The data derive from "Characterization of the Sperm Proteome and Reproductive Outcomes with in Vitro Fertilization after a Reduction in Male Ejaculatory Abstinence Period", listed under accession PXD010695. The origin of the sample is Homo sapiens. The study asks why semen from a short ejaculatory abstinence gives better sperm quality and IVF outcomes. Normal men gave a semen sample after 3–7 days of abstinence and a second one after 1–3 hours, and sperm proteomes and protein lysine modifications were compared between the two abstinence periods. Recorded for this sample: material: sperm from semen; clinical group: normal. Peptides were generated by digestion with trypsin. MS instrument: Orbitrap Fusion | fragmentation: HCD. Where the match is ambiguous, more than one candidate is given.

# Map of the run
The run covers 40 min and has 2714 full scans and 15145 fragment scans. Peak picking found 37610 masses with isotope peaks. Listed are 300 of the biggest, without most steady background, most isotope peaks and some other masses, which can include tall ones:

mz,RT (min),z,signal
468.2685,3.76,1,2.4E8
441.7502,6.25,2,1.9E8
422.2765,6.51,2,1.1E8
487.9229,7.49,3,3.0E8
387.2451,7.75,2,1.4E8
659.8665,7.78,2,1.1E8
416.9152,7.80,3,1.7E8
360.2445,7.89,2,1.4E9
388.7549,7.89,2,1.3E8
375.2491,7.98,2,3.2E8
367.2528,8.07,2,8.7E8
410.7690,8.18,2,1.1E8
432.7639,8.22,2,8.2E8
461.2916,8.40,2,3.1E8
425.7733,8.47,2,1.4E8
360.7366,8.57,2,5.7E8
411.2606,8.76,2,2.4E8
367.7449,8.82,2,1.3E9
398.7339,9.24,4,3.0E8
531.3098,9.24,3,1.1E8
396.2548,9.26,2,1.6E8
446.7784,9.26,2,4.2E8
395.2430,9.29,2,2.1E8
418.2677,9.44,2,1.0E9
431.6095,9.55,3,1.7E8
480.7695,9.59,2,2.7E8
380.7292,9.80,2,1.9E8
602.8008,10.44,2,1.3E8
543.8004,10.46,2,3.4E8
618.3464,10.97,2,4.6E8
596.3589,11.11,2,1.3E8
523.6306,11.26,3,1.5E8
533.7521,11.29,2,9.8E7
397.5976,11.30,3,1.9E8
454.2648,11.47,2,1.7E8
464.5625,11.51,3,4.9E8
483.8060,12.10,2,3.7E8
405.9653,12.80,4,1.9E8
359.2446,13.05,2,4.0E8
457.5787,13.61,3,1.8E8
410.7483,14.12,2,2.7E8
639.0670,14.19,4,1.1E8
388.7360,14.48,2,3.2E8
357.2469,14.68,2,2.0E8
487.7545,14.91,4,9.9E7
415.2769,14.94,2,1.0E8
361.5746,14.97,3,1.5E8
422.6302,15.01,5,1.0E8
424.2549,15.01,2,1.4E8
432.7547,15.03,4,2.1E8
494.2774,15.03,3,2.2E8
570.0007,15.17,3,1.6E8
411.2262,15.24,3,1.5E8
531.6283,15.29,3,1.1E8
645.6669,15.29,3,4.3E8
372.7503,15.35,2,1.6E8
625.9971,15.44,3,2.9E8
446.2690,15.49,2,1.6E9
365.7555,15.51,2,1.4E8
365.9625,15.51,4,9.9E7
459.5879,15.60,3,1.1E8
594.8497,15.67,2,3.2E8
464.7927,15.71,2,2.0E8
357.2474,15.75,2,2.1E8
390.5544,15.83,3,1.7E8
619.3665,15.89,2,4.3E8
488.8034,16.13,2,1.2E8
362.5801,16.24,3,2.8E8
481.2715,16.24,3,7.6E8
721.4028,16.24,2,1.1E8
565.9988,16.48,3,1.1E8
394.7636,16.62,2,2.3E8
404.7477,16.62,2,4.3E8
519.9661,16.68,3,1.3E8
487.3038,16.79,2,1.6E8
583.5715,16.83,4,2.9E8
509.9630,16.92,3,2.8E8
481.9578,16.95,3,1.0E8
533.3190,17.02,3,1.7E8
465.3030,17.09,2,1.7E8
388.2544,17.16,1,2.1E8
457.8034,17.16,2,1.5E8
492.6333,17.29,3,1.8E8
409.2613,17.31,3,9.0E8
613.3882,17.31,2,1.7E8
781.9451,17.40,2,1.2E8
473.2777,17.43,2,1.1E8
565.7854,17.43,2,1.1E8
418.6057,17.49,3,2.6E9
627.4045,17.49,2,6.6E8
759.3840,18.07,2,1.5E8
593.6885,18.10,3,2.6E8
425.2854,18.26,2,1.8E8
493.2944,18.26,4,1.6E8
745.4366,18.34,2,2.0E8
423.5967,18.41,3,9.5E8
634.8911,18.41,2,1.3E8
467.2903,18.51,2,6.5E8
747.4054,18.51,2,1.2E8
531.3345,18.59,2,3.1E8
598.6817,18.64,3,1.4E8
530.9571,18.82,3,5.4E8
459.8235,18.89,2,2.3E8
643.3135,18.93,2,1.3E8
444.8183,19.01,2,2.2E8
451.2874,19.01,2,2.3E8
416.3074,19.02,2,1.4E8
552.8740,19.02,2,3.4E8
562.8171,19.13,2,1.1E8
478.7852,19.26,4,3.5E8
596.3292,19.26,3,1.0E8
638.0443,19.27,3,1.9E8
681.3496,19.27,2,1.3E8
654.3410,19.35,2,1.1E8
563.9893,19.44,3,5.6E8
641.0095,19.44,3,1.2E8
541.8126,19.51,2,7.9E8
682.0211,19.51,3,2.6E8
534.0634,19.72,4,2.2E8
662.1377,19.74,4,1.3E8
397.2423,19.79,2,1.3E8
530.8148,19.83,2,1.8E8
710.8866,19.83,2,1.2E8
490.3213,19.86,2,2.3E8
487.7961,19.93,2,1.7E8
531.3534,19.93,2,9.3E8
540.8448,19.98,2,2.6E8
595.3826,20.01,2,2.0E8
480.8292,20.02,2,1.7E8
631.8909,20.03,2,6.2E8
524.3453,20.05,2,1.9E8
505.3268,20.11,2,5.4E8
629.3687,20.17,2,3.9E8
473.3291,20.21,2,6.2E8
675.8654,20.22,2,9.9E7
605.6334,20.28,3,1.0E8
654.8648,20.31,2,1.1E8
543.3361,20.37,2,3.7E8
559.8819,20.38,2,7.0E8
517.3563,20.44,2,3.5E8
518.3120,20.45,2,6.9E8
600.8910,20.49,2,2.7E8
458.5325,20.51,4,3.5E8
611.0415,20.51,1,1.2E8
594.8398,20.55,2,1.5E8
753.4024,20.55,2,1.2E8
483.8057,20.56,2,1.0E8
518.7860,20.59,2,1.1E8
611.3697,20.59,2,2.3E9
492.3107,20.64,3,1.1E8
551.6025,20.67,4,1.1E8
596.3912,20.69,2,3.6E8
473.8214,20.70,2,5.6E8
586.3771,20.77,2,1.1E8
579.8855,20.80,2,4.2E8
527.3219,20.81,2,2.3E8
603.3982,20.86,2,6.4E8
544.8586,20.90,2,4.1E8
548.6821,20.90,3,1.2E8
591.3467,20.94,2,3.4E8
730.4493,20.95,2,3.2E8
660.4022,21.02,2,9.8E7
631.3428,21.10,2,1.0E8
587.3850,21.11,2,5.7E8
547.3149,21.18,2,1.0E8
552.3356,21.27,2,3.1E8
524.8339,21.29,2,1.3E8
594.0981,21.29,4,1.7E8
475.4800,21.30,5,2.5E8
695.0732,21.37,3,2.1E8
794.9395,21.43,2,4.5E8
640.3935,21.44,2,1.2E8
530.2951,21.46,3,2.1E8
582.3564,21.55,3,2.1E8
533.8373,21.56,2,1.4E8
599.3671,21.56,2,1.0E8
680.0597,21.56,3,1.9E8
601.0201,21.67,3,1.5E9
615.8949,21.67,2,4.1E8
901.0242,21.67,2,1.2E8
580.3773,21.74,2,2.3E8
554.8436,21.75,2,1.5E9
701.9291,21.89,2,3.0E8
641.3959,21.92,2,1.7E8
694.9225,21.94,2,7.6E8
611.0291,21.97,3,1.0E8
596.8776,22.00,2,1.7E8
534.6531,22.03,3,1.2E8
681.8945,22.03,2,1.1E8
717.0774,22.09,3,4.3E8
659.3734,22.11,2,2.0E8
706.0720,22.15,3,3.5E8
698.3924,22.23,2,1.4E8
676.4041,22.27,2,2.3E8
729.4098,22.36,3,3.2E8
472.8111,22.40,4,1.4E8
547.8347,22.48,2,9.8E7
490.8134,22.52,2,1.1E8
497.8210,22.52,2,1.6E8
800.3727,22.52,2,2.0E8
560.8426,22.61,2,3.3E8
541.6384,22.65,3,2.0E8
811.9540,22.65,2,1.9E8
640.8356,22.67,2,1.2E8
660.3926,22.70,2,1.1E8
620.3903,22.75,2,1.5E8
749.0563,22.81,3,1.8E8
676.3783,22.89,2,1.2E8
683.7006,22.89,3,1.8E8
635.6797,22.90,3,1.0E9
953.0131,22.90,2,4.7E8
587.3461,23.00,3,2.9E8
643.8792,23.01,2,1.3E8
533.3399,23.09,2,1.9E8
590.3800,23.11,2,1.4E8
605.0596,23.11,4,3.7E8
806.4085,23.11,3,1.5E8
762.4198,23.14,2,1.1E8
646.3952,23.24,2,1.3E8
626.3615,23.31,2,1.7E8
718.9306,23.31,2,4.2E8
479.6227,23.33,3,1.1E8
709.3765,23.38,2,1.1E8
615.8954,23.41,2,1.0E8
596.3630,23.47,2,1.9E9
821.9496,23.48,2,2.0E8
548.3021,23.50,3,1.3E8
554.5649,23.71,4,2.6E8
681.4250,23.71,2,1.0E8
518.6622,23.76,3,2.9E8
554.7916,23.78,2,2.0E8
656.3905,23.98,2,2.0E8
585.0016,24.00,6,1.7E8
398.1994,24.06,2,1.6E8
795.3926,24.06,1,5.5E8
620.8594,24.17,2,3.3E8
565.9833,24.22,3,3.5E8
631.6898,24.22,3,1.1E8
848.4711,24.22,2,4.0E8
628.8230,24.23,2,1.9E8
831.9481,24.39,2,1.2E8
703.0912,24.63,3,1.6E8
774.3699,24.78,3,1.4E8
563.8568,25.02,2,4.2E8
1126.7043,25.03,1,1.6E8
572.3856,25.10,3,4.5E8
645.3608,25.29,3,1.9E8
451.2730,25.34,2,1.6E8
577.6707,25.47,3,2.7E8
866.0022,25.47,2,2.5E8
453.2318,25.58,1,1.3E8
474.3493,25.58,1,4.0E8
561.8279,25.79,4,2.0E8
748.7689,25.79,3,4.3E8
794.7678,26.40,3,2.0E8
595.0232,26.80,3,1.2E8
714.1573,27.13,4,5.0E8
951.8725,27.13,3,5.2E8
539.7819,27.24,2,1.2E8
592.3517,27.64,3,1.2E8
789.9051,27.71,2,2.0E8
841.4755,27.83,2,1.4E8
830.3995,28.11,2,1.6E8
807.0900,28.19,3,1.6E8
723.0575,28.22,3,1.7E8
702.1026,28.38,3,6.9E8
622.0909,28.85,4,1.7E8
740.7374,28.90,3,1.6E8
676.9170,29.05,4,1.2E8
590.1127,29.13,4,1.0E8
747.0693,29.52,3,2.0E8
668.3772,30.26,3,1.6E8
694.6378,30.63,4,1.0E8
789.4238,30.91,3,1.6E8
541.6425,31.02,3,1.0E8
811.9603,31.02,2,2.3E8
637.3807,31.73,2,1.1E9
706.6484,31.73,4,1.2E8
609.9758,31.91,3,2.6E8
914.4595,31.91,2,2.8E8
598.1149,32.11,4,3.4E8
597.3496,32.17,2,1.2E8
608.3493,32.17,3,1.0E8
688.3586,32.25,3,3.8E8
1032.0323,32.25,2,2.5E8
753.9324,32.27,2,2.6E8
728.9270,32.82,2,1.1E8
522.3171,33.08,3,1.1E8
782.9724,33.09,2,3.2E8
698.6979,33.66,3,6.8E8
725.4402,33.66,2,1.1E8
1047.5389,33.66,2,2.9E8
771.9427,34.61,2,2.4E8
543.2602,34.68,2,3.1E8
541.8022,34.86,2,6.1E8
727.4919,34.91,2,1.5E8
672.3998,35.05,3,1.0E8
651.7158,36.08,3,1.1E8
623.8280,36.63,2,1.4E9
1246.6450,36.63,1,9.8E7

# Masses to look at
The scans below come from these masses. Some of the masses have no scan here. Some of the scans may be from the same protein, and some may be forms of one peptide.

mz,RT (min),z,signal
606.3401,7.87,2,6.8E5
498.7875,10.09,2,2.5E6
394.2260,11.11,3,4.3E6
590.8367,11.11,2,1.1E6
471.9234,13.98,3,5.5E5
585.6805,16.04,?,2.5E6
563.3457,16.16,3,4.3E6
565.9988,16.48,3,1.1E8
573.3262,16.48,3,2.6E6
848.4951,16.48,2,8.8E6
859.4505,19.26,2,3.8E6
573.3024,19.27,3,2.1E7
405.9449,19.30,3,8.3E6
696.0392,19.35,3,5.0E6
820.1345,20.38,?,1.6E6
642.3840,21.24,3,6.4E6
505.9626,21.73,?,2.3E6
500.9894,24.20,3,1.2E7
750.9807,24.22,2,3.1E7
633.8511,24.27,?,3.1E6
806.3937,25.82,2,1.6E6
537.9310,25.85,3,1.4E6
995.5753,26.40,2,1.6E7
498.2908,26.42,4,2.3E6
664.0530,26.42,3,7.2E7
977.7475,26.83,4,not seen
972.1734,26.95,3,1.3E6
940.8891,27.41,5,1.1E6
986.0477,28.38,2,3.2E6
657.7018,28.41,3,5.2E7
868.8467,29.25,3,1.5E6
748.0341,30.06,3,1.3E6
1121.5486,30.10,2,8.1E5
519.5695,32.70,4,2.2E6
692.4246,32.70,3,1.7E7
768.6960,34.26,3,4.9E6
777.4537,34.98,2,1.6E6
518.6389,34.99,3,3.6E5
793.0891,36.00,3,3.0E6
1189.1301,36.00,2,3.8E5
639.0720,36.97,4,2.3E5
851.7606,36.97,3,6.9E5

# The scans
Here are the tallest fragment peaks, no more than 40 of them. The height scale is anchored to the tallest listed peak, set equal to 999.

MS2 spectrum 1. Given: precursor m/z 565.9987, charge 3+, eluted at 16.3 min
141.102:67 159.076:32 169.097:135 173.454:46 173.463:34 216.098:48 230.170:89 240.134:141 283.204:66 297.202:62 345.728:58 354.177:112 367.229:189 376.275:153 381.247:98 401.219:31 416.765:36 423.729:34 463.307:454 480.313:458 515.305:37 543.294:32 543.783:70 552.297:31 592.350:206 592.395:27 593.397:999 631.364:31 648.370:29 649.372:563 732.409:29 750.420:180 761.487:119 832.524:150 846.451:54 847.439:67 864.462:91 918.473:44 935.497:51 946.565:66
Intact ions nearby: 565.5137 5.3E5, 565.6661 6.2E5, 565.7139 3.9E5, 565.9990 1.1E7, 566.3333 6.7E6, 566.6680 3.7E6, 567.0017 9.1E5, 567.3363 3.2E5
Hits:
1. (tmt)-HLIPAANTGESK(tmt) - near certain, 99%
From: 14-3-3 protein epsilon (YWHAE, P62258)
Peak labels:
  141.10 int PA-CO
  159.08 int TG
  169.10 int PA
  216.10 int NT
  230.17 tag ion
  240.13 int PAA
  297.20 b3 2+
  345.73 b4 2+
  354.18 int PAAN
  367.23 b1
  376.28 y1
  381.25 b5 2+
  416.77 b6 2+
  423.73 y6-H2O 2+
  463.31 y2
  480.31 b2
  515.31 b8-H2O 2+
  543.29 y9-H2O 2+
  543.78 y9-NH3 2+
  552.30 y9 2+
  592.35 y3
  593.40 b3
  631.36 y4-H2O
  649.37 y4
  732.41 y5-H2O
  750.42 y5
  761.49 b5
  832.52 b6
  846.45 y6-H2O
  847.44 y6-NH3
  864.46 y6
  918.47 y7-NH3
  935.50 y7
  946.57 b7

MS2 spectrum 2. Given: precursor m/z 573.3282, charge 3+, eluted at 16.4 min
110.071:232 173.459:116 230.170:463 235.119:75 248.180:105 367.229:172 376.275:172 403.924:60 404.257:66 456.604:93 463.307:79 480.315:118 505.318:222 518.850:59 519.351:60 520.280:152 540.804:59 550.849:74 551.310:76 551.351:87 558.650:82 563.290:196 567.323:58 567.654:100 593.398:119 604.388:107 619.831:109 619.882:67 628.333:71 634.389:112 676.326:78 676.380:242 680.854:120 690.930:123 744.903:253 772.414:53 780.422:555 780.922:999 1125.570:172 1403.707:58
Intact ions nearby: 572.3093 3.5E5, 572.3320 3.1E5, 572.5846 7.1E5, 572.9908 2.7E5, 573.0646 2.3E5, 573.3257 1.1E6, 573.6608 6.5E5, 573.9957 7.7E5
Against scan 1, the neutral mass is about 21.99 Da heavier. Recurring here: that scan's b1, b2, b3, y1 and y2. Moved by the same mass, divided by the ion's charge: scan 1's y9 2+ to 563.29.
Hits:
1. (tmt)-HLIPAANTGESK(tmt) plus a sodium ion in place of a proton (+21.982 Da), site not determined - very likely, 90%
From: 14-3-3 protein epsilon (YWHAE, P62258)
Peak labels:
  110.07 immonium H
  230.17 tag ion
  367.23 b1
  376.28 y1
  463.31 y2
  480.32 b2
  563.29 y9 2+
  567.32 parent-H2O 3+
  567.65 parent-NH3 3+
  593.40 b3
  619.83 y10 2+
  628.33 b10 2+
  1125.57 y9

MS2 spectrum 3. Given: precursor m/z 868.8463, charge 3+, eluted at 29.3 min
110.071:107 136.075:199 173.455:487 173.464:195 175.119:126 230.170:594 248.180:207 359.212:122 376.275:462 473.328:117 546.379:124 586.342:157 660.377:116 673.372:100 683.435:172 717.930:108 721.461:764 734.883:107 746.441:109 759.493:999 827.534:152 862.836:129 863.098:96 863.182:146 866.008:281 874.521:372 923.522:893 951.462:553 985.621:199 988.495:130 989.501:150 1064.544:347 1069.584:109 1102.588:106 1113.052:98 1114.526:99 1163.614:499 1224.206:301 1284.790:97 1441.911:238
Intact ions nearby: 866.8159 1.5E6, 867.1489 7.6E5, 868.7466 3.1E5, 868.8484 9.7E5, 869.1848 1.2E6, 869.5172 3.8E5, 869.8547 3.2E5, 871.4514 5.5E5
Hits:
1. (tmt)-ENLSYDLVPLK(tmt)N(deam)GGVGIK(tmt) - near certain, 99%
From: Heat shock protein 105 kDa (HSPH1, Q92598)
Peak labels:
  136.08 immonium Y
  230.17 tag ion
  359.21 b1
  376.28 y1
  546.38 y3
  586.34 b3
  673.37 b4
  721.46 y10 2+
  759.49 y6
  827.53 y12 2+
  862.84 parent-H2O 3+
  866.01 b11 2+
  874.52 y7
  923.52 b12 2+
  951.46 b6
  1064.54 b7
  1163.61 b8
  1441.91 y10

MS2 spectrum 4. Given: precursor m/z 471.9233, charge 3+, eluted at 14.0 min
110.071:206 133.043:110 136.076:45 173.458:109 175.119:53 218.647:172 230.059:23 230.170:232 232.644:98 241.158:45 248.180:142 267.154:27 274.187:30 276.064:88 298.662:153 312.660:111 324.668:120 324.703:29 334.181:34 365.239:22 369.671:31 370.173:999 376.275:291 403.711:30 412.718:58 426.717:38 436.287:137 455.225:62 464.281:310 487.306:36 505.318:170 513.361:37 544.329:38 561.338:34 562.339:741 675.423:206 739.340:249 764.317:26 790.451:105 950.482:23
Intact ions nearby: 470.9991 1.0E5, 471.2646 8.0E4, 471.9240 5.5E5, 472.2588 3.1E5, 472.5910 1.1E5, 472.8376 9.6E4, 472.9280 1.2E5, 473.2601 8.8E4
Hits:
1. (tmt)-PHC(cam)DLGEK(tmt) - near certain, 99%
From: Ciliary microtubule inner protein 2A (CIMIP2A, Q6J272)
Peak labels:
  110.07 immonium H
  133.04 immonium C(cam)
  230.17 tag ion
  232.64 b2 2+
  276.06 int C(cam)D
  312.66 b3 2+
  370.17 b4 2+
  376.28 y1
  426.72 b5 2+
  436.29 a2
  455.23 b6 2+
  464.28 b2
  487.31 y2-H2O
  505.32 y2
  544.33 y3-H2O
  562.34 y3
  675.42 y4
  739.34 b4
  790.45 y5
  950.48 y6

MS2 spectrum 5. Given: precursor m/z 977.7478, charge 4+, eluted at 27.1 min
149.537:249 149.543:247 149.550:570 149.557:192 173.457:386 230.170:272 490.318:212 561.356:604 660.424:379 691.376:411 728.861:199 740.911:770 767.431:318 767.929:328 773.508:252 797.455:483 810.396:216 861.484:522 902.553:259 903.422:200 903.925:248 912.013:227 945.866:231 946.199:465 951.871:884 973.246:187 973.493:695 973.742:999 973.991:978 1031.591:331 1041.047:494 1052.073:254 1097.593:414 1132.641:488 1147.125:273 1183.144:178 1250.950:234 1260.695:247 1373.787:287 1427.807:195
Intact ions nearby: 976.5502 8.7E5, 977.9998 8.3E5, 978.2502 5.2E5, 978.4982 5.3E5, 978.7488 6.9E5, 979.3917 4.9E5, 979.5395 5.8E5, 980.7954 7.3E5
Hits: unknown

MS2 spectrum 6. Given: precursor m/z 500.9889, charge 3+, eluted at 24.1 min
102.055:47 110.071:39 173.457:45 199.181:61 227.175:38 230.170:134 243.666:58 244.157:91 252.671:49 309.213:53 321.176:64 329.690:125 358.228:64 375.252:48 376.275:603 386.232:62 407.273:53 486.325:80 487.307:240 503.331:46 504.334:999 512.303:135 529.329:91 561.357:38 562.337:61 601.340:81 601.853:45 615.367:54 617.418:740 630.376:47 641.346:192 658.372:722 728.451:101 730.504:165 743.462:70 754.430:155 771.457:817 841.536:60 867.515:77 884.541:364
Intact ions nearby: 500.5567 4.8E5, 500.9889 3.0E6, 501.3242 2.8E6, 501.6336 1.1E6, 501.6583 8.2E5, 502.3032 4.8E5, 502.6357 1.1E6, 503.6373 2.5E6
Hits:
1. (tmt)-ELDALLIQK(tmt) - very likely, 90%
From: Protein PRR14L (PRR14L, Q5THK1)
Peak labels:
  102.06 immonium E
  199.18 int LL-CO
  227.18 int LL
  230.17 tag ion
  244.16 y2-NH3 2+
  252.67 y2 2+
  309.21 y3 2+
  376.28 y1
  486.33 y2-H2O
  487.31 y2-NH3
  504.33 y2
  617.42 y3
  730.50 y4

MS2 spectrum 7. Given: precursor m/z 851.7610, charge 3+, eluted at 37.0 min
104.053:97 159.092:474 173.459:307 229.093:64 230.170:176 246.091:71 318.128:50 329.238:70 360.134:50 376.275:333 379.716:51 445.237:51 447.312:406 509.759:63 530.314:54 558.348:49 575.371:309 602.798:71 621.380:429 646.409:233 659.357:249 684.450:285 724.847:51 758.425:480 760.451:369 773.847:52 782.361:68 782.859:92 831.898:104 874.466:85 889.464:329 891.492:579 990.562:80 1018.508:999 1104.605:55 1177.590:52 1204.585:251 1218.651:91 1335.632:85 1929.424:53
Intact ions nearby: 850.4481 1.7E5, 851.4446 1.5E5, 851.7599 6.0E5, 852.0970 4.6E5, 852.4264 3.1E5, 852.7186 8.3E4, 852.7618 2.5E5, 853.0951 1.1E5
Hits:
1. (tmt)-SVNEVMEWMNNVMNAQAK(tmt) - near certain, 99%
From: Heat shock protein 105 kDa (HSPH1, Q92598)
Peak labels:
  104.05 immonium M
  159.09 immonium W
  229.09 int NN
  230.17 tag ion
  246.09 int MN
  318.13 int WM
  360.13 int MNN
  376.28 y1
  447.31 y2
  530.31 b3
  558.35 y3-NH3
  575.37 y3
  646.41 y4
  659.36 b4
  758.43 b5
  760.45 y5
  874.47 y6-NH3
  889.46 b6
  891.49 y6
  990.56 y7
  1018.51 b7
  1104.61 y8
  1204.59 b8
  1218.65 y9
  1335.63 b9

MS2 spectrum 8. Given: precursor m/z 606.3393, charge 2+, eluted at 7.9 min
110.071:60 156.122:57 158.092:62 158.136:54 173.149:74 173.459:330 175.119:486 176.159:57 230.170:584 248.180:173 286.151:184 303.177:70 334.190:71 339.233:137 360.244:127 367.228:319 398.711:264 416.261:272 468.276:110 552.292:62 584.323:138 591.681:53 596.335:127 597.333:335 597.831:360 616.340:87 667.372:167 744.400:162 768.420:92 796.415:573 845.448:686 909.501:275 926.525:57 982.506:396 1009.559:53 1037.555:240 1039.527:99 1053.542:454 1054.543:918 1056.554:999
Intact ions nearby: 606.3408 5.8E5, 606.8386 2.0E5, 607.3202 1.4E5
Hits:
1. (tmt)-HTQAELQR - near certain, 99%
From: Laminin subunit beta-2 (LAMB2, P55268)
Peak labels:
  110.07 immonium H
  158.09 y1-NH3
  175.12 y1
  230.17 tag ion
  286.15 y2-NH3
  303.18 y2
  334.19 b4 2+
  339.23 a1
  367.23 b1
  398.71 b5 2+
  416.26 y3
  468.28 b2
  596.34 b3
  597.33 parent-H2O 2+
  597.83 parent-H2O 2+ isotope
  616.34 y5
  667.37 b4
  744.40 y6
  768.42 a5
  796.42 b5
  845.45 y7
  909.50 b6
  1009.56 a7
  1037.56 b7

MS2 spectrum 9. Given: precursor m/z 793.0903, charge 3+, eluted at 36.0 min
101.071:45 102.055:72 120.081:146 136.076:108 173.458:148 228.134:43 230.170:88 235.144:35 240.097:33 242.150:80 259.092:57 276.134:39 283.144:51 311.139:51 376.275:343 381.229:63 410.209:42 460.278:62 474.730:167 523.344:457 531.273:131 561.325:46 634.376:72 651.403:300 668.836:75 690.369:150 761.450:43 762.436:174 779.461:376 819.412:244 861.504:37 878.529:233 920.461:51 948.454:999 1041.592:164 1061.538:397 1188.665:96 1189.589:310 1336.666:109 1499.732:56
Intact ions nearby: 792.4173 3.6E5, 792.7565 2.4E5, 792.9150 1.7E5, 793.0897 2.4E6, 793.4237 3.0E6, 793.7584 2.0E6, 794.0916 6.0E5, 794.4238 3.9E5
Hits:
1. (tmt)-MVTEEEIQFYVQQFK(tmt) - near certain, 99%
From: Bifunctional epoxide hydrolase 2 (EPHX2, P34913)
Peak labels:
  101.07 immonium Q
  102.06 immonium E
  120.08 immonium F
  136.08 immonium Y
  228.13 int VQ
  230.17 tag ion
  242.15 int IQ
  259.09 int EE
  276.13 int QF
  283.14 int FY-CO
  311.14 int FY
  376.28 y1
  410.21 int FYV
  460.28 b2
  523.34 y2
  561.33 b3
  634.38 y3-NH3
  651.40 y3
  690.37 b4
  761.45 y4-H2O
  762.44 y4-NH3
  779.46 y4
  819.41 b5
  861.50 y5-NH3
  878.53 y5
  920.46 a6
  948.45 b6
  1041.59 y6
  1061.54 b7
  1188.67 y7
  1189.59 b8
  1336.67 b9
  1499.73 b10

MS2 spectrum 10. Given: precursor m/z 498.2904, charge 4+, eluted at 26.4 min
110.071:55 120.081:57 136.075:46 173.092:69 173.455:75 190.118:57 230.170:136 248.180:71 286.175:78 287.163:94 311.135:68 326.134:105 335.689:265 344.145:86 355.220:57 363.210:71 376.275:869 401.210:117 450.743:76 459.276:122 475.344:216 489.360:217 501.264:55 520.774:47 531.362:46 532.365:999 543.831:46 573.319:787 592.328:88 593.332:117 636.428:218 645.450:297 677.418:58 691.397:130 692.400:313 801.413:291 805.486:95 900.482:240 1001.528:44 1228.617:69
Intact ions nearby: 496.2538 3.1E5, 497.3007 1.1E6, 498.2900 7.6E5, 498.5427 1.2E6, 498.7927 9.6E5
Hits:
1. (tmt)-TQNPMVTGTSVLGVK(tmt) - near certain, 99%
From: Proteasome subunit beta type-4 (PSMB4, P28070)
Peak labels:
  230.17 tag ion
  376.28 y1
  459.28 b2
  475.34 y2
  532.37 y3
  573.32 b3
  645.45 y4
  801.41 b5
  900.48 b6
  1001.53 b7
  1228.62 b10-H2O

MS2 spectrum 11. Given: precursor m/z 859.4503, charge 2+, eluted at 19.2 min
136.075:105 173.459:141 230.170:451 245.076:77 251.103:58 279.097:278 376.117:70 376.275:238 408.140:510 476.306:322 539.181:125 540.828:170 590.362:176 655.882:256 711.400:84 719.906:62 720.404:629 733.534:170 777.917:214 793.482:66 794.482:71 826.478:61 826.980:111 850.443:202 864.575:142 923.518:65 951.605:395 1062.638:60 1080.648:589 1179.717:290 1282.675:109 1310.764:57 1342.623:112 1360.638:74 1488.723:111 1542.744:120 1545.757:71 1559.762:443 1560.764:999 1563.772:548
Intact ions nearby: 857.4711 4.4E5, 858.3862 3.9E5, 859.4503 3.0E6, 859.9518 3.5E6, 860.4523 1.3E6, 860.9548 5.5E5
Hits:
1. YDEMVESMK(tmt)K(tmt) - near certain, 99%
From: 14-3-3 protein epsilon (YWHAE, P62258)
Peak labels:
  136.08 immonium Y
  230.17 tag ion
  245.08 int DE
  251.10 a2
  279.10 b2
  376.12 int DEM
  376.28 y1
  408.14 b3
  539.18 b4
  540.83 y5 2+
  590.36 y6 2+
  655.88 y7 2+
  711.40 y8-H2O 2+
  720.40 y8 2+
  733.53 y2
  777.92 y9 2+
  850.44 parent-H2O 2+
  864.58 y3
  951.61 y4
  1062.64 y5-H2O
  1080.65 y5
  1179.72 y6
  1310.76 y7
  1342.62 b9

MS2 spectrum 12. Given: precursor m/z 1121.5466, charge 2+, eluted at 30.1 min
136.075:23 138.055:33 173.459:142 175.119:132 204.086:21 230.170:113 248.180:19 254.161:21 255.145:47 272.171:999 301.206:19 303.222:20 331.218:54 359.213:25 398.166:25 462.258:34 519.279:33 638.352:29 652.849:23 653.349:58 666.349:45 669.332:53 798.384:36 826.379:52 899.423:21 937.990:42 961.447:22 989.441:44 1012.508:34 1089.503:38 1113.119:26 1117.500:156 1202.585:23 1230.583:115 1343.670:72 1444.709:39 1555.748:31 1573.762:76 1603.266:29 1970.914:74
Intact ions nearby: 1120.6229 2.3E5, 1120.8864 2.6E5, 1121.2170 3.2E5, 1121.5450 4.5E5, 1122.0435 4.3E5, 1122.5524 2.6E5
Hits:
1. (tmt)-TMGFC(cam)YQILTEPNADPR - near certain, 99%
From: Importin-7 (IPO7, O95373)
Peak labels:
  136.08 immonium Y
  175.12 y1
  230.17 tag ion
  254.16 y2-H2O
  255.15 y2-NH3
  272.17 y2
  303.22 a1
  331.22 b1
  398.17 int PNAD
  462.26 b2
  519.28 b3
  638.35 a4
  666.35 b4
  669.33 y6
  798.38 a5
  826.38 b5
  899.42 y8
  961.45 a6
  989.44 b6
  1012.51 y9
  1089.50 a7
  1117.50 b7
  1202.59 a8
  1230.58 b8
  1343.67 b9
  1444.71 b10
  1555.75 b11-H2O
  1573.76 b11
  1970.91 b15

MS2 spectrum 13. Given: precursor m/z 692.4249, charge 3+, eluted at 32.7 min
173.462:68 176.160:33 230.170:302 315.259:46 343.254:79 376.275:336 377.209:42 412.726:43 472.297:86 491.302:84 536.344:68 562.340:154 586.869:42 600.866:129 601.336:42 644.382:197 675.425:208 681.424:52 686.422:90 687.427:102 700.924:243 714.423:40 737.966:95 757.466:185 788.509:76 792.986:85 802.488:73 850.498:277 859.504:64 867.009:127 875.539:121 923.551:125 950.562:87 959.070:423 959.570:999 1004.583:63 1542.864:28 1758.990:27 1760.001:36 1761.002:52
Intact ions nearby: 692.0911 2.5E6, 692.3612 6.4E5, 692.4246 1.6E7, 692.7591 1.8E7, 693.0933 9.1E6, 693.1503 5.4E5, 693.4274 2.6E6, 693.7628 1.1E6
Hits:
1. (tmt)-LEELK(tmt)ESILADK(tmt) - near certain, 99%
From: 26S proteasome non-ATPase regulatory subunit 10 (PSMD10, O75832)
Peak labels:
  230.17 tag ion
  315.26 a1
  343.25 b1
  376.28 y1
  472.30 b2
  491.30 y2
  536.34 b5 2+
  562.34 y3
  600.87 b6 2+
  601.34 b3
  644.38 b7 2+
  675.43 y4
  681.42 y8 2+
  686.42 parent-H2O 3+
  687.43 int LK(tmt)ES
  700.92 b8 2+
  714.42 b4
  737.97 y9 2+
  757.47 b9 2+
  788.51 y5
  792.99 b10 2+
  802.49 y10 2+
  850.50 b11 2+
  867.01 y11 2+
  875.54 y6
  1004.58 y7

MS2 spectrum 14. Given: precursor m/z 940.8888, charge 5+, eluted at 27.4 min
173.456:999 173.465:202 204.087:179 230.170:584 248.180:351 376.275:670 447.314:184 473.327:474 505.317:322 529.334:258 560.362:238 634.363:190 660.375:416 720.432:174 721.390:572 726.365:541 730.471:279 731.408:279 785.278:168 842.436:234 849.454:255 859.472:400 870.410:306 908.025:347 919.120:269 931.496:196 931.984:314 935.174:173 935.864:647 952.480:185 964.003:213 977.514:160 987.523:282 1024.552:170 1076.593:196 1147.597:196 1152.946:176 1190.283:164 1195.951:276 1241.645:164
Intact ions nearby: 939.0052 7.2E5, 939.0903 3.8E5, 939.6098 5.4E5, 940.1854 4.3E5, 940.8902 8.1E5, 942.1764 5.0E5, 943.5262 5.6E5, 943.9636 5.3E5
Hits:
1. (tmt)-WLMAQQQQELQQK(tmt)EQELK(tmt)N(deam)HQEEEQQSEEK(tmt) at M+1 - long shot, 30%
2. (tmt)-WLMAQQQQELQ(deam)QK(tmt)EQELK(tmt)NHQEEEQQSEEK(tmt) at M+1 - long shot, 10%
3. (tmt)-WLMAQQQQELQQK(tmt)EQELK(tmt)NHQ(deam)EEEQQSEEK(tmt) at M+1 - long shot, 10%
4. (tmt)-WLMAQQQQELQQK(tmt)EQELK(tmt)NHQEEEQQSEEK(tmt) at M+2 - long shot, 10%
From: Coiled-coil domain-containing protein 200 (CCDC200, A0A1B0GVQ3), if the peptide is right
Peak labels (best match):
  230.17 tag ion
  376.28 y1
  505.32 y2
  529.33 b2
  634.36 y3
  660.38 b3
  721.39 y4
  731.41 b4
  842.44 b5-NH3
  849.45 y5
  859.47 b5
  977.51 y6
  987.52 b6
  1152.95 y22 3+
  1241.65 b24 3+

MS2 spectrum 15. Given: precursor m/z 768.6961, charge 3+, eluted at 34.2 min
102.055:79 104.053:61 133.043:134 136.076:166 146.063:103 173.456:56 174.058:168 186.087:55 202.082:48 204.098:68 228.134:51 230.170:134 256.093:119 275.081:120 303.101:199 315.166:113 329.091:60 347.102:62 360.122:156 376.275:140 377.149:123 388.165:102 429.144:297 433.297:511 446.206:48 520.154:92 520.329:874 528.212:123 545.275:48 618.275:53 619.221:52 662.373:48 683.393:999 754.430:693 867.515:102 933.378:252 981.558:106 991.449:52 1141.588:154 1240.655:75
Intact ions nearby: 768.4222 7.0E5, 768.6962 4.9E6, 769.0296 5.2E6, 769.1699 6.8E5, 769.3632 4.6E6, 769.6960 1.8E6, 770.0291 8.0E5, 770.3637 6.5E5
Hits:
1. (ac)-MEGC(cam)VSNLMVC(cam)NLAYSGK(tmt) - near certain, 99%
From: 26S proteasome non-ATPase regulatory subunit 10 (PSMD10, O75832)
Peak labels:
  102.06 immonium E
  104.05 immonium M
  133.04 immonium C(cam)
  136.08 immonium Y
  146.06 a1
  174.06 b1
  202.08 int SN
  228.13 int NL
  230.17 tag ion
  275.08 int C(cam)N
  303.10 b2
  315.17 int SNL
  329.09 int EGC(cam)-H2O
  347.10 int EGC(cam)
  360.12 b3
  376.28 y1
  388.17 int C(cam)NL
  433.30 y2
  446.21 int SNLM
  520.15 b4
  520.33 y3
  619.22 b5
  683.39 y4
  754.43 y5
  867.52 y6
  933.38 b8
  981.56 y7
  1141.59 y8
  1240.66 y9

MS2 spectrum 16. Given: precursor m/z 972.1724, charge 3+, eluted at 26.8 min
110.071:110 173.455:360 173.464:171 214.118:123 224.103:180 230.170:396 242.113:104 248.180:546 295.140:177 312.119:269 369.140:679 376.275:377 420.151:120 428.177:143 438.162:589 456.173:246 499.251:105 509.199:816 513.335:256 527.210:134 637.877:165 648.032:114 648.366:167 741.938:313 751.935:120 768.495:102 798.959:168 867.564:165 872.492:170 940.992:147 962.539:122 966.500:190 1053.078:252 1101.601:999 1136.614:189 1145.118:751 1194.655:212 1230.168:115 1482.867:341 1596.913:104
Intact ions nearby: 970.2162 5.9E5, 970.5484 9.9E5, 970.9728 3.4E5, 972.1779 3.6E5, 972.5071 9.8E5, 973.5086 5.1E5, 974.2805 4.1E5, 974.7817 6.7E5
Hits:
1. (tmt)-TK(tmt)WGTIEVENTTHC(cam)EFAYLR at M+1 - toss-up, 60%
From: Septin-9 (SEPTIN9, Q9UHD8), if the peptide is right
Peak labels:
  110.07 immonium H
  230.17 tag ion
  637.88 b7 2+
  751.94 b9 2+

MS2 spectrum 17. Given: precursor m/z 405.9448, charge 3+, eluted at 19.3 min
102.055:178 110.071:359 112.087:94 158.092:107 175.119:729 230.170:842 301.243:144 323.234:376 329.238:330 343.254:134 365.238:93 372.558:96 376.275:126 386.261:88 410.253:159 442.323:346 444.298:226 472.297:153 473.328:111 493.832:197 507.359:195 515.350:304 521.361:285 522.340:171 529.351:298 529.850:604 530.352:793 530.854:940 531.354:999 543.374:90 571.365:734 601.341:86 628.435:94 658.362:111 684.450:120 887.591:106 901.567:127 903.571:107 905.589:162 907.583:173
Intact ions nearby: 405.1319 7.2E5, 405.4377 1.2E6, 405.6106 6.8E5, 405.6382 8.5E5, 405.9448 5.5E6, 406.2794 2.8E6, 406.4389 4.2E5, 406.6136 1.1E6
Hits: no peptide assigned

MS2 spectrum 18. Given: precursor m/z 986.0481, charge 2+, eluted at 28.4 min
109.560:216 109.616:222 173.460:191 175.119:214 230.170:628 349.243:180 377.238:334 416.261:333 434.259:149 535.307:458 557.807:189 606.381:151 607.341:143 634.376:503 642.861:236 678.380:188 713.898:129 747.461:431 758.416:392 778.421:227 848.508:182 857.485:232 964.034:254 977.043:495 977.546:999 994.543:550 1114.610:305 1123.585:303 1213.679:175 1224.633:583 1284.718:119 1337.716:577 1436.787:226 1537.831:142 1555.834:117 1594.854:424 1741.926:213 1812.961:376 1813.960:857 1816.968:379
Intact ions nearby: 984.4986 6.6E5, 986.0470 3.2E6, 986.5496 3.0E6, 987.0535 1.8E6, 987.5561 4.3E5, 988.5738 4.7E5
Hits:
1. (tmt)-FGTVLTEHVAAAELGAR - near certain, 99%
From: 5-hydroxymethyl-dUMP N-hydrolase (DNPH1, O43598)
Peak labels:
  175.12 y1
  230.17 tag ion
  349.24 a1
  377.24 b1
  416.26 y4
  434.26 b2
  535.31 b3
  557.81 b8 2+
  606.38 a4
  607.34 b9 2+
  634.38 b4
  642.86 b10 2+
  678.38 b11 2+
  713.90 b12 2+
  747.46 b5
  758.42 y8
  778.42 b13 2+
  848.51 b6
  857.49 y9
  977.04 parent-H2O 2+
  977.55 b7
  994.54 y10
  1114.61 b8
  1123.59 y11
  1213.68 b9
  1224.63 y12
  1284.72 b10
  1337.72 y13
  1436.79 y14
  1537.83 y15
  1555.83 b13
  1594.85 y16

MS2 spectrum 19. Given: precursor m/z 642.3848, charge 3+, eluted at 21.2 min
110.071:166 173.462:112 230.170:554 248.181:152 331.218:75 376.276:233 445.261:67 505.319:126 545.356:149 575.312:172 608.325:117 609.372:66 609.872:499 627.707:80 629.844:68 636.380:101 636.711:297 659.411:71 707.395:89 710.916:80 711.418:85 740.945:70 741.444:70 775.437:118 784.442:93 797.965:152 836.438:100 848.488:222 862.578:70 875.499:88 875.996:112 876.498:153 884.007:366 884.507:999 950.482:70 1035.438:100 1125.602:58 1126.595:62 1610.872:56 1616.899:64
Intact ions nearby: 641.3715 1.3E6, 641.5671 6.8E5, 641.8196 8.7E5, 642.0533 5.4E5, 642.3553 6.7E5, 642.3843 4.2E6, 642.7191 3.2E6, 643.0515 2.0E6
Hits:
1. (tmt)-TNYVENLK(tmt)EK(tmt) - near certain, 99%
From: Outer dynein arm-docking complex subunit 4 (ODAD4, Q96NG3)
Peak labels:
  230.17 tag ion
  331.22 b1
  376.28 y1
  445.26 b2
  505.32 y2
  545.36 y5 2+
  608.33 b3
  609.87 y6 2+
  636.38 parent-H2O 3+
  636.71 parent-NH3 3+
  659.41 y7 2+
  707.40 b4
  710.92 b8 2+
  711.42 b8 2+ isotope
  740.95 y8 2+
  741.44 y8 2+ isotope
  775.44 b9 2+
  797.97 y9 2+
  836.44 b5
  862.58 y3
  950.48 b6

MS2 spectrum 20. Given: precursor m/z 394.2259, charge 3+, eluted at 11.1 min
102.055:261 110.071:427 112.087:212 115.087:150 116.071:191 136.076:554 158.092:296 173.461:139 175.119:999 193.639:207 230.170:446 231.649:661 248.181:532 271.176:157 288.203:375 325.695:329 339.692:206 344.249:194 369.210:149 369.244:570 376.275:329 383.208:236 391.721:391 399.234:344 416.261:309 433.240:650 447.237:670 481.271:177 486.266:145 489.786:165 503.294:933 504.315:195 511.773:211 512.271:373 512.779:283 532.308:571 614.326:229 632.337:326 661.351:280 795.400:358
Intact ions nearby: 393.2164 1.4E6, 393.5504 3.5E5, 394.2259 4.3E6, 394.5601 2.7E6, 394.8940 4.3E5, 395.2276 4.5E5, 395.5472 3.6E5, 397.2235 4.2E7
Hits:
1. (tmt)-RYESQLR - near certain, 99%
From: Prefoldin subunit 6 (PFDN6, O15212)
Peak labels:
  102.06 immonium E
  112.09 immonium R-NH3
  136.08 immonium Y
  158.09 y1-NH3
  175.12 y1
  193.64 b1 2+
  230.17 tag ion
  271.18 y2-NH3
  288.20 y2
  339.69 b3 2+
  383.21 b4 2+
  399.23 y3-NH3
  416.26 y3
  447.24 b5 2+
  486.27 y4-NH3
  503.29 y4
  532.31 b2-NH3
  614.33 y5-H2O
  632.34 y5
  661.35 b3-NH3
  795.40 y6

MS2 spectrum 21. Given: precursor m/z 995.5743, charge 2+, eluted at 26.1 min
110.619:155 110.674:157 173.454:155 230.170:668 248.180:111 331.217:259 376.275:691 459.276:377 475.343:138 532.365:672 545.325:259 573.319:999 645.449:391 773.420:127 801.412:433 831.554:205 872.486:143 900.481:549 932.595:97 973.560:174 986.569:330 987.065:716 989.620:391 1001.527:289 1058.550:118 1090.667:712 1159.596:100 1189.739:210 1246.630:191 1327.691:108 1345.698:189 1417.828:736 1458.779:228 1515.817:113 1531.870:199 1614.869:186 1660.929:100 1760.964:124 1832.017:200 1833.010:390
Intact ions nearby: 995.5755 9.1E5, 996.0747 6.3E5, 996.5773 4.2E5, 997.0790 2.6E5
Same neutral mass as scan 10, at another charge and at about the same time. Shared peaks include that scan's b3, b5, b6, b7, y1, y2, y3 and y4.
Hits:
1. (tmt)-TQNPMVTGTSVLGVK(tmt) - near certain, 99%
From: Proteasome subunit beta type-4 (PSMB4, P28070)
Peak labels:
  230.17 tag ion
  331.22 b1
  376.28 y1
  459.28 b2
  475.34 y2
  532.37 y3
  545.33 a3
  573.32 b3
  645.45 y4
  773.42 a5
  801.41 b5
  831.55 y6
  872.49 a6
  900.48 b6
  932.60 y7
  986.57 parent-H2O 2+
  987.07 parent-NH3 2+
  989.62 y8
  1001.53 b7
  1058.55 b8
  1090.67 y9
  1159.60 b9
  1189.74 y10
  1246.63 b10
  1327.69 b11-H2O
  1345.70 b11
  1417.83 y12
  1458.78 b12
  1531.87 y13
  1614.87 b14

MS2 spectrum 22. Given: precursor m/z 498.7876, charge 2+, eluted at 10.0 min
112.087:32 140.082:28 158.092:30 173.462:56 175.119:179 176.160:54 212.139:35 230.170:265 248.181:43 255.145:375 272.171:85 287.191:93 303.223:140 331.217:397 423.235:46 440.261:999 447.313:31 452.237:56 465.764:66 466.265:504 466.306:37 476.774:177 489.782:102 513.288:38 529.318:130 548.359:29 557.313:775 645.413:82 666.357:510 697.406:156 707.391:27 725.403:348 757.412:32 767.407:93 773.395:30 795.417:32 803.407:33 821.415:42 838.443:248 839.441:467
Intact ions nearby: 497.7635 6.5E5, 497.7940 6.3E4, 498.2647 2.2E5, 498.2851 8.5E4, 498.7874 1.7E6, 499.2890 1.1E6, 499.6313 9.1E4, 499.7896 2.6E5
Hits:
1. (tmt)-TPEPAPR - very likely, 95%
From: Septin-9 (SEPTIN9, Q9UHD8) (or a close relative)
Peak labels:
  112.09 immonium R-NH3
  158.09 y1-NH3
  175.12 y1
  230.17 tag ion
  255.15 y2-NH3
  272.17 y2
  303.22 a1
  331.22 b1
  423.24 y4-NH3
  440.26 y4
  489.78 parent-H2O 2+
  529.32 a3
  557.31 b3
  666.36 y6
  697.41 a5
  707.39 b5-H2O
  725.40 b5

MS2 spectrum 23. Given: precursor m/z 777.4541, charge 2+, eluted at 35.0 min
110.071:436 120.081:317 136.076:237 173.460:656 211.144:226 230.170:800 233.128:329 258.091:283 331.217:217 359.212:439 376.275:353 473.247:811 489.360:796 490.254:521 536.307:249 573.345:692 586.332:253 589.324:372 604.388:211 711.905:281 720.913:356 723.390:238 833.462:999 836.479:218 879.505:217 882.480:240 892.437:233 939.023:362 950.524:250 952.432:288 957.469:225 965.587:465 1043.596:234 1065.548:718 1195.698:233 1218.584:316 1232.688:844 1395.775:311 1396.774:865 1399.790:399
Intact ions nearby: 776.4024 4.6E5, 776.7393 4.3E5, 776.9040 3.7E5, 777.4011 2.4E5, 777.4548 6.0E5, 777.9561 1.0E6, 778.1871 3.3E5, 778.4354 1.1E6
Hits:
1. (tmt)-EMVTFLDK(tmt)L - near certain, 99%
From: Bifunctional epoxide hydrolase 2 (EPHX2, P34913)
Peak labels:
  120.08 immonium F
  230.17 tag ion
  331.22 a1
  359.21 b1
  489.36 y2
  490.25 b2
  589.32 b3
  604.39 y3
  711.91 b8 2+
  950.52 b6
  965.59 y6
  1065.55 b7
  1195.70 y8

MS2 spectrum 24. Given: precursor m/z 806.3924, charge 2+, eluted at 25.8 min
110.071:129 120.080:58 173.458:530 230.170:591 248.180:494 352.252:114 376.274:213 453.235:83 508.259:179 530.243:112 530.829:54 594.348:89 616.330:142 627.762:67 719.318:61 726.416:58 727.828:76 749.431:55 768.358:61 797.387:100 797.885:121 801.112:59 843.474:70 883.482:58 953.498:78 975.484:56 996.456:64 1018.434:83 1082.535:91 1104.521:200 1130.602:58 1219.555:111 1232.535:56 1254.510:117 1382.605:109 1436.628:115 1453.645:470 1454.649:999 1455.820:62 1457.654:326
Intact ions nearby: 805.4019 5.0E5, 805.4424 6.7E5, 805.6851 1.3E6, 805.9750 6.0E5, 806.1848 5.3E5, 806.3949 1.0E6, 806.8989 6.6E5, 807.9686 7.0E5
Hits:
1. (tmt)-YDEMVESMK(tmt) + a sodium ion in place of a proton (+21.982 Da) (site open) - very likely, 90%
From: 14-3-3 protein epsilon (YWHAE, P62258)
Peak labels:
  230.17 tag ion
  376.27 y1
  508.26 b2
  594.35 y3
  797.39 parent-H2O 2+
  797.89 parent-NH3 2+
  975.48 y6
  1018.43 b6
  1104.52 y7
  1219.56 y8

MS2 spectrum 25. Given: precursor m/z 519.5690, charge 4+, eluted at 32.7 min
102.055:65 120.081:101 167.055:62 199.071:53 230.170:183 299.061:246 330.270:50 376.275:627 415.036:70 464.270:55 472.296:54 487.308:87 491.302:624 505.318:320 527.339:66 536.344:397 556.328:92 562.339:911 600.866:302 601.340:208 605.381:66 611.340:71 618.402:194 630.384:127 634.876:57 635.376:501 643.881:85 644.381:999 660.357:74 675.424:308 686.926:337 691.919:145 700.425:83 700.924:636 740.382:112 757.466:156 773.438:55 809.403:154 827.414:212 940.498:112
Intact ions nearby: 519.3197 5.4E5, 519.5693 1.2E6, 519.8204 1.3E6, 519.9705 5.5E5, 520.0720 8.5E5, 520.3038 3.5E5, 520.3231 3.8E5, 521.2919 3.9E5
Same neutral mass as scan 13, in a different charge state and at about the same time. Shared peaks include that scan's b6 2+, b7 2+, b8 2+, b9 2+, y1, y2, y3 and y4.
Hits:
1. (tmt)-LEELK(tmt)ESILADK(tmt) - near certain, 99%
From: 26S proteasome non-ATPase regulatory subunit 10 (PSMD10, O75832)
Peak labels:
  102.06 immonium E
  230.17 tag ion
  376.28 y1
  472.30 b2
  487.31 int K(tmt)E
  491.30 y2
  527.34 b5-H2O 2+
  536.34 b5 2+
  562.34 y3
  600.87 b6 2+
  601.34 b3
  635.38 b7-H2O 2+
  644.38 b7 2+
  675.42 y4
  691.92 b8-H2O 2+
  700.92 b8 2+
  757.47 b9 2+

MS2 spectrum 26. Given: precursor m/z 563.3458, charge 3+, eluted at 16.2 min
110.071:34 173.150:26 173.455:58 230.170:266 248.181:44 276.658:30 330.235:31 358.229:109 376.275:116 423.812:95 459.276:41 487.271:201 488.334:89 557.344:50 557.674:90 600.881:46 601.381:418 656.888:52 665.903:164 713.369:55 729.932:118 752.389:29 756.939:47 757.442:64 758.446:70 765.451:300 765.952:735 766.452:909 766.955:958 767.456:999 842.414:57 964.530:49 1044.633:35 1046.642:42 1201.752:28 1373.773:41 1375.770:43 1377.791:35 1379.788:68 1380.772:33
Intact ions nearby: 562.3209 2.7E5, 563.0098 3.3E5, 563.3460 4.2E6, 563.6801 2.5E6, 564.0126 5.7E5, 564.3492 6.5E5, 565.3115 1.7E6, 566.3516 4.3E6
Hits:
1. (tmt)-QEPEELK(tmt)K(tmt) - near certain, 99%
From: Outer dynein arm-docking complex subunit 4 (ODAD4, Q96NG3)
Peak labels:
  230.17 tag ion
  330.24 a1
  358.23 b1
  376.28 y1
  423.81 y3 2+
  459.28 a2
  487.27 b2
  488.33 y4 2+
  557.34 parent-H2O 3+
  557.67 parent-NH3 3+
  601.38 y6 2+
  665.90 y7 2+
  713.37 b4
  842.41 b5
  1201.75 y6

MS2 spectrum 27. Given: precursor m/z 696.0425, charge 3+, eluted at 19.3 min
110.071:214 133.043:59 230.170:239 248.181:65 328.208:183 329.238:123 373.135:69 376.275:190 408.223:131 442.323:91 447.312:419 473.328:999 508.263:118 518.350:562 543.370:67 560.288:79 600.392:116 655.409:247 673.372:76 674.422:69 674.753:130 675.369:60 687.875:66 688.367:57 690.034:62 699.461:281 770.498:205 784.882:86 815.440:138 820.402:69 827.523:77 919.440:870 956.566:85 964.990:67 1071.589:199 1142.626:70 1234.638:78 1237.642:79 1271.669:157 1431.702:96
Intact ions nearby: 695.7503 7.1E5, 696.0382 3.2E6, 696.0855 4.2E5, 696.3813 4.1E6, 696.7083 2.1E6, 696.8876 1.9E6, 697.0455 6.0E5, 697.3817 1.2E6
Hits:
1. (tmt)-VLTGVAGEDAEC(cam)HAAK(tmt) - near certain, 99%
From: Importin-7 (IPO7, O95373)
Peak labels:
  110.07 immonium H
  133.04 immonium C(cam)
  230.17 tag ion
  328.21 y4 2+
  329.24 b1
  373.14 int AGED
  376.28 y1
  408.22 y5 2+
  442.32 b2
  447.31 y2
  508.26 y7 2+
  518.35 y3
  543.37 b3
  600.39 b4
  655.41 y4
  690.03 parent-H2O 3+
  699.46 b5
  770.50 b6
  784.88 b13 2+
  815.44 y5
  820.40 b14 2+
  827.52 b7
  956.57 b8
  1071.59 b9
  1142.63 b10
  1271.67 b11
  1431.70 b12

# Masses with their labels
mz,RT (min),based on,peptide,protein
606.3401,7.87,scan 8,(tmt)-HTQAELQR,LAMB2
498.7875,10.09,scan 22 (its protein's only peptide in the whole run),(tmt)-TPEPAPR,SEPTIN9 (or a close relative) (rests on one peptide)
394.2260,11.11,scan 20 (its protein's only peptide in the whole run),(tmt)-RYESQLR,PFDN6 (rests on one peptide)
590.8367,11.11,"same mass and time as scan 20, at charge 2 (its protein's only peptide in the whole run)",(tmt)-RYESQLR,PFDN6 (rests on one peptide)
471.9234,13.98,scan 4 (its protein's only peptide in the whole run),(tmt)-PHC(cam)DLGEK(tmt),CIMIP2A (rests on one peptide)
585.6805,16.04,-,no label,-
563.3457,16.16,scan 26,(tmt)-QEPEELK(tmt)K(tmt),ODAD4
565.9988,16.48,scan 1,(tmt)-HLIPAANTGESK(tmt),YWHAE
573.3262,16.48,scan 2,"(tmt)-HLIPAANTGESK(tmt) plus a sodium ion in place of a proton (+21.982 Da), site not determined",YWHAE
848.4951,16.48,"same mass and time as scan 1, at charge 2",(tmt)-HLIPAANTGESK(tmt),YWHAE
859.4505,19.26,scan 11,YDEMVESMK(tmt)K(tmt),YWHAE
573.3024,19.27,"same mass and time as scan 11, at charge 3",YDEMVESMK(tmt)K(tmt),YWHAE
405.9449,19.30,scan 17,no label,-
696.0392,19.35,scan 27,(tmt)-VLTGVAGEDAEC(cam)HAAK(tmt),IPO7
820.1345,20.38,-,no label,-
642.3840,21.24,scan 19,(tmt)-TNYVENLK(tmt)EK(tmt),ODAD4
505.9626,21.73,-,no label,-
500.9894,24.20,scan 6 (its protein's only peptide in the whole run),(tmt)-ELDALLIQK(tmt),PRR14L (rests on one peptide)
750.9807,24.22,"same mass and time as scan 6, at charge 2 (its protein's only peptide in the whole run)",(tmt)-ELDALLIQK(tmt),PRR14L (rests on one peptide)
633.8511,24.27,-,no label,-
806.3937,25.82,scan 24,"(tmt)-YDEMVESMK(tmt), carrying a sodium ion in place of a proton (+21.982 Da) at an undetermined site",YWHAE
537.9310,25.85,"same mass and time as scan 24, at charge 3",(tmt)-YDEMVESMK(tmt) + a sodium ion in place of a proton (+21.982 Da) (site open),YWHAE
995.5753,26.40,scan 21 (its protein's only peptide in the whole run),(tmt)-TQNPMVTGTSVLGVK(tmt),PSMB4 (rests on one peptide)
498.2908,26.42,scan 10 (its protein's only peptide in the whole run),(tmt)-TQNPMVTGTSVLGVK(tmt),PSMB4 (rests on one peptide)
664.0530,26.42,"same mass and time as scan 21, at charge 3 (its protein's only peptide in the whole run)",(tmt)-TQNPMVTGTSVLGVK(tmt),PSMB4 (rests on one peptide)
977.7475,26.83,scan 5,no label,-
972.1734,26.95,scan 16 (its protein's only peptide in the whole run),(tmt)-TK(tmt)WGTIEVENTTHC(cam)EFAYLR at M+1 (uncertain),"SEPTIN9, if the peptide is right (rests on one peptide)"
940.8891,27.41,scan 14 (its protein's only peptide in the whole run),(tmt)-WLMAQQQQELQQK(tmt)EQELK(tmt)N(deam)HQEEEQQSEEK(tmt) at M+1 (only a guess),"CCDC200, if the peptide is right (rests on one peptide)"
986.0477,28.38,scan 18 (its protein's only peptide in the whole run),(tmt)-FGTVLTEHVAAAELGAR,DNPH1 (rests on one peptide)
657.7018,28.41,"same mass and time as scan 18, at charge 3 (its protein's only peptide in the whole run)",(tmt)-FGTVLTEHVAAAELGAR,DNPH1 (rests on one peptide)
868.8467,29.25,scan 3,(tmt)-ENLSYDLVPLK(tmt)N(deam)GGVGIK(tmt),HSPH1
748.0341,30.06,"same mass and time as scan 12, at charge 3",(tmt)-TMGFC(cam)YQILTEPNADPR,IPO7
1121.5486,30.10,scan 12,(tmt)-TMGFC(cam)YQILTEPNADPR,IPO7
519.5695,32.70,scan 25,(tmt)-LEELK(tmt)ESILADK(tmt),PSMD10
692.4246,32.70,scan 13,(tmt)-LEELK(tmt)ESILADK(tmt),PSMD10
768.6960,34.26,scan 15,(ac)-MEGC(cam)VSNLMVC(cam)NLAYSGK(tmt),PSMD10
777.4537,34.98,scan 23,(tmt)-EMVTFLDK(tmt)L,EPHX2
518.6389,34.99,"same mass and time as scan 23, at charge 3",(tmt)-EMVTFLDK(tmt)L,EPHX2
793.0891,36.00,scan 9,(tmt)-MVTEEEIQFYVQQFK(tmt),EPHX2
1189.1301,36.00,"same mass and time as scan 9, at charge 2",(tmt)-MVTEEEIQFYVQQFK(tmt),EPHX2
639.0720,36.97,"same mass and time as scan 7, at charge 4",(tmt)-SVNEVMEWMNNVMNAQAK(tmt),HSPH1
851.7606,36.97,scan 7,(tmt)-SVNEVMEWMNNVMNAQAK(tmt),HSPH1

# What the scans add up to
- Scans 1, 2, 11 and 24: 3 peptides of 14-3-3 protein epsilon (YWHAE, P62258). These scans cover residues 20-29 and 107-118 of its 255 residues.
- Scans 3 and 7: 2 peptides of Heat shock protein 105 kDa (HSPH1, Q92598). These scans cover residues 85-102 and 754-771 of its 858 residues.
- Scans 9 and 23: 2 peptides of Bifunctional epoxide hydrolase 2 (EPHX2, P34913). These scans cover residues 316-324 and 441-455 of its 555 residues.
- Scans 12 and 27: 2 peptides of Importin-7 (IPO7, O95373). These scans cover residues 411-427 and 725-740 of its 1038 residues.
- Scans 13, 15 and 25: 2 peptides of 26S proteasome non-ATPase regulatory subunit 10 (PSMD10, O75832). These scans cover residues 1-30 of its 226 residues.
- Scans 19 and 26: 2 peptides of Outer dynein arm-docking complex subunit 4 (ODAD4, Q96NG3). These scans cover residues 497-506 and 630-637 of its 672 residues.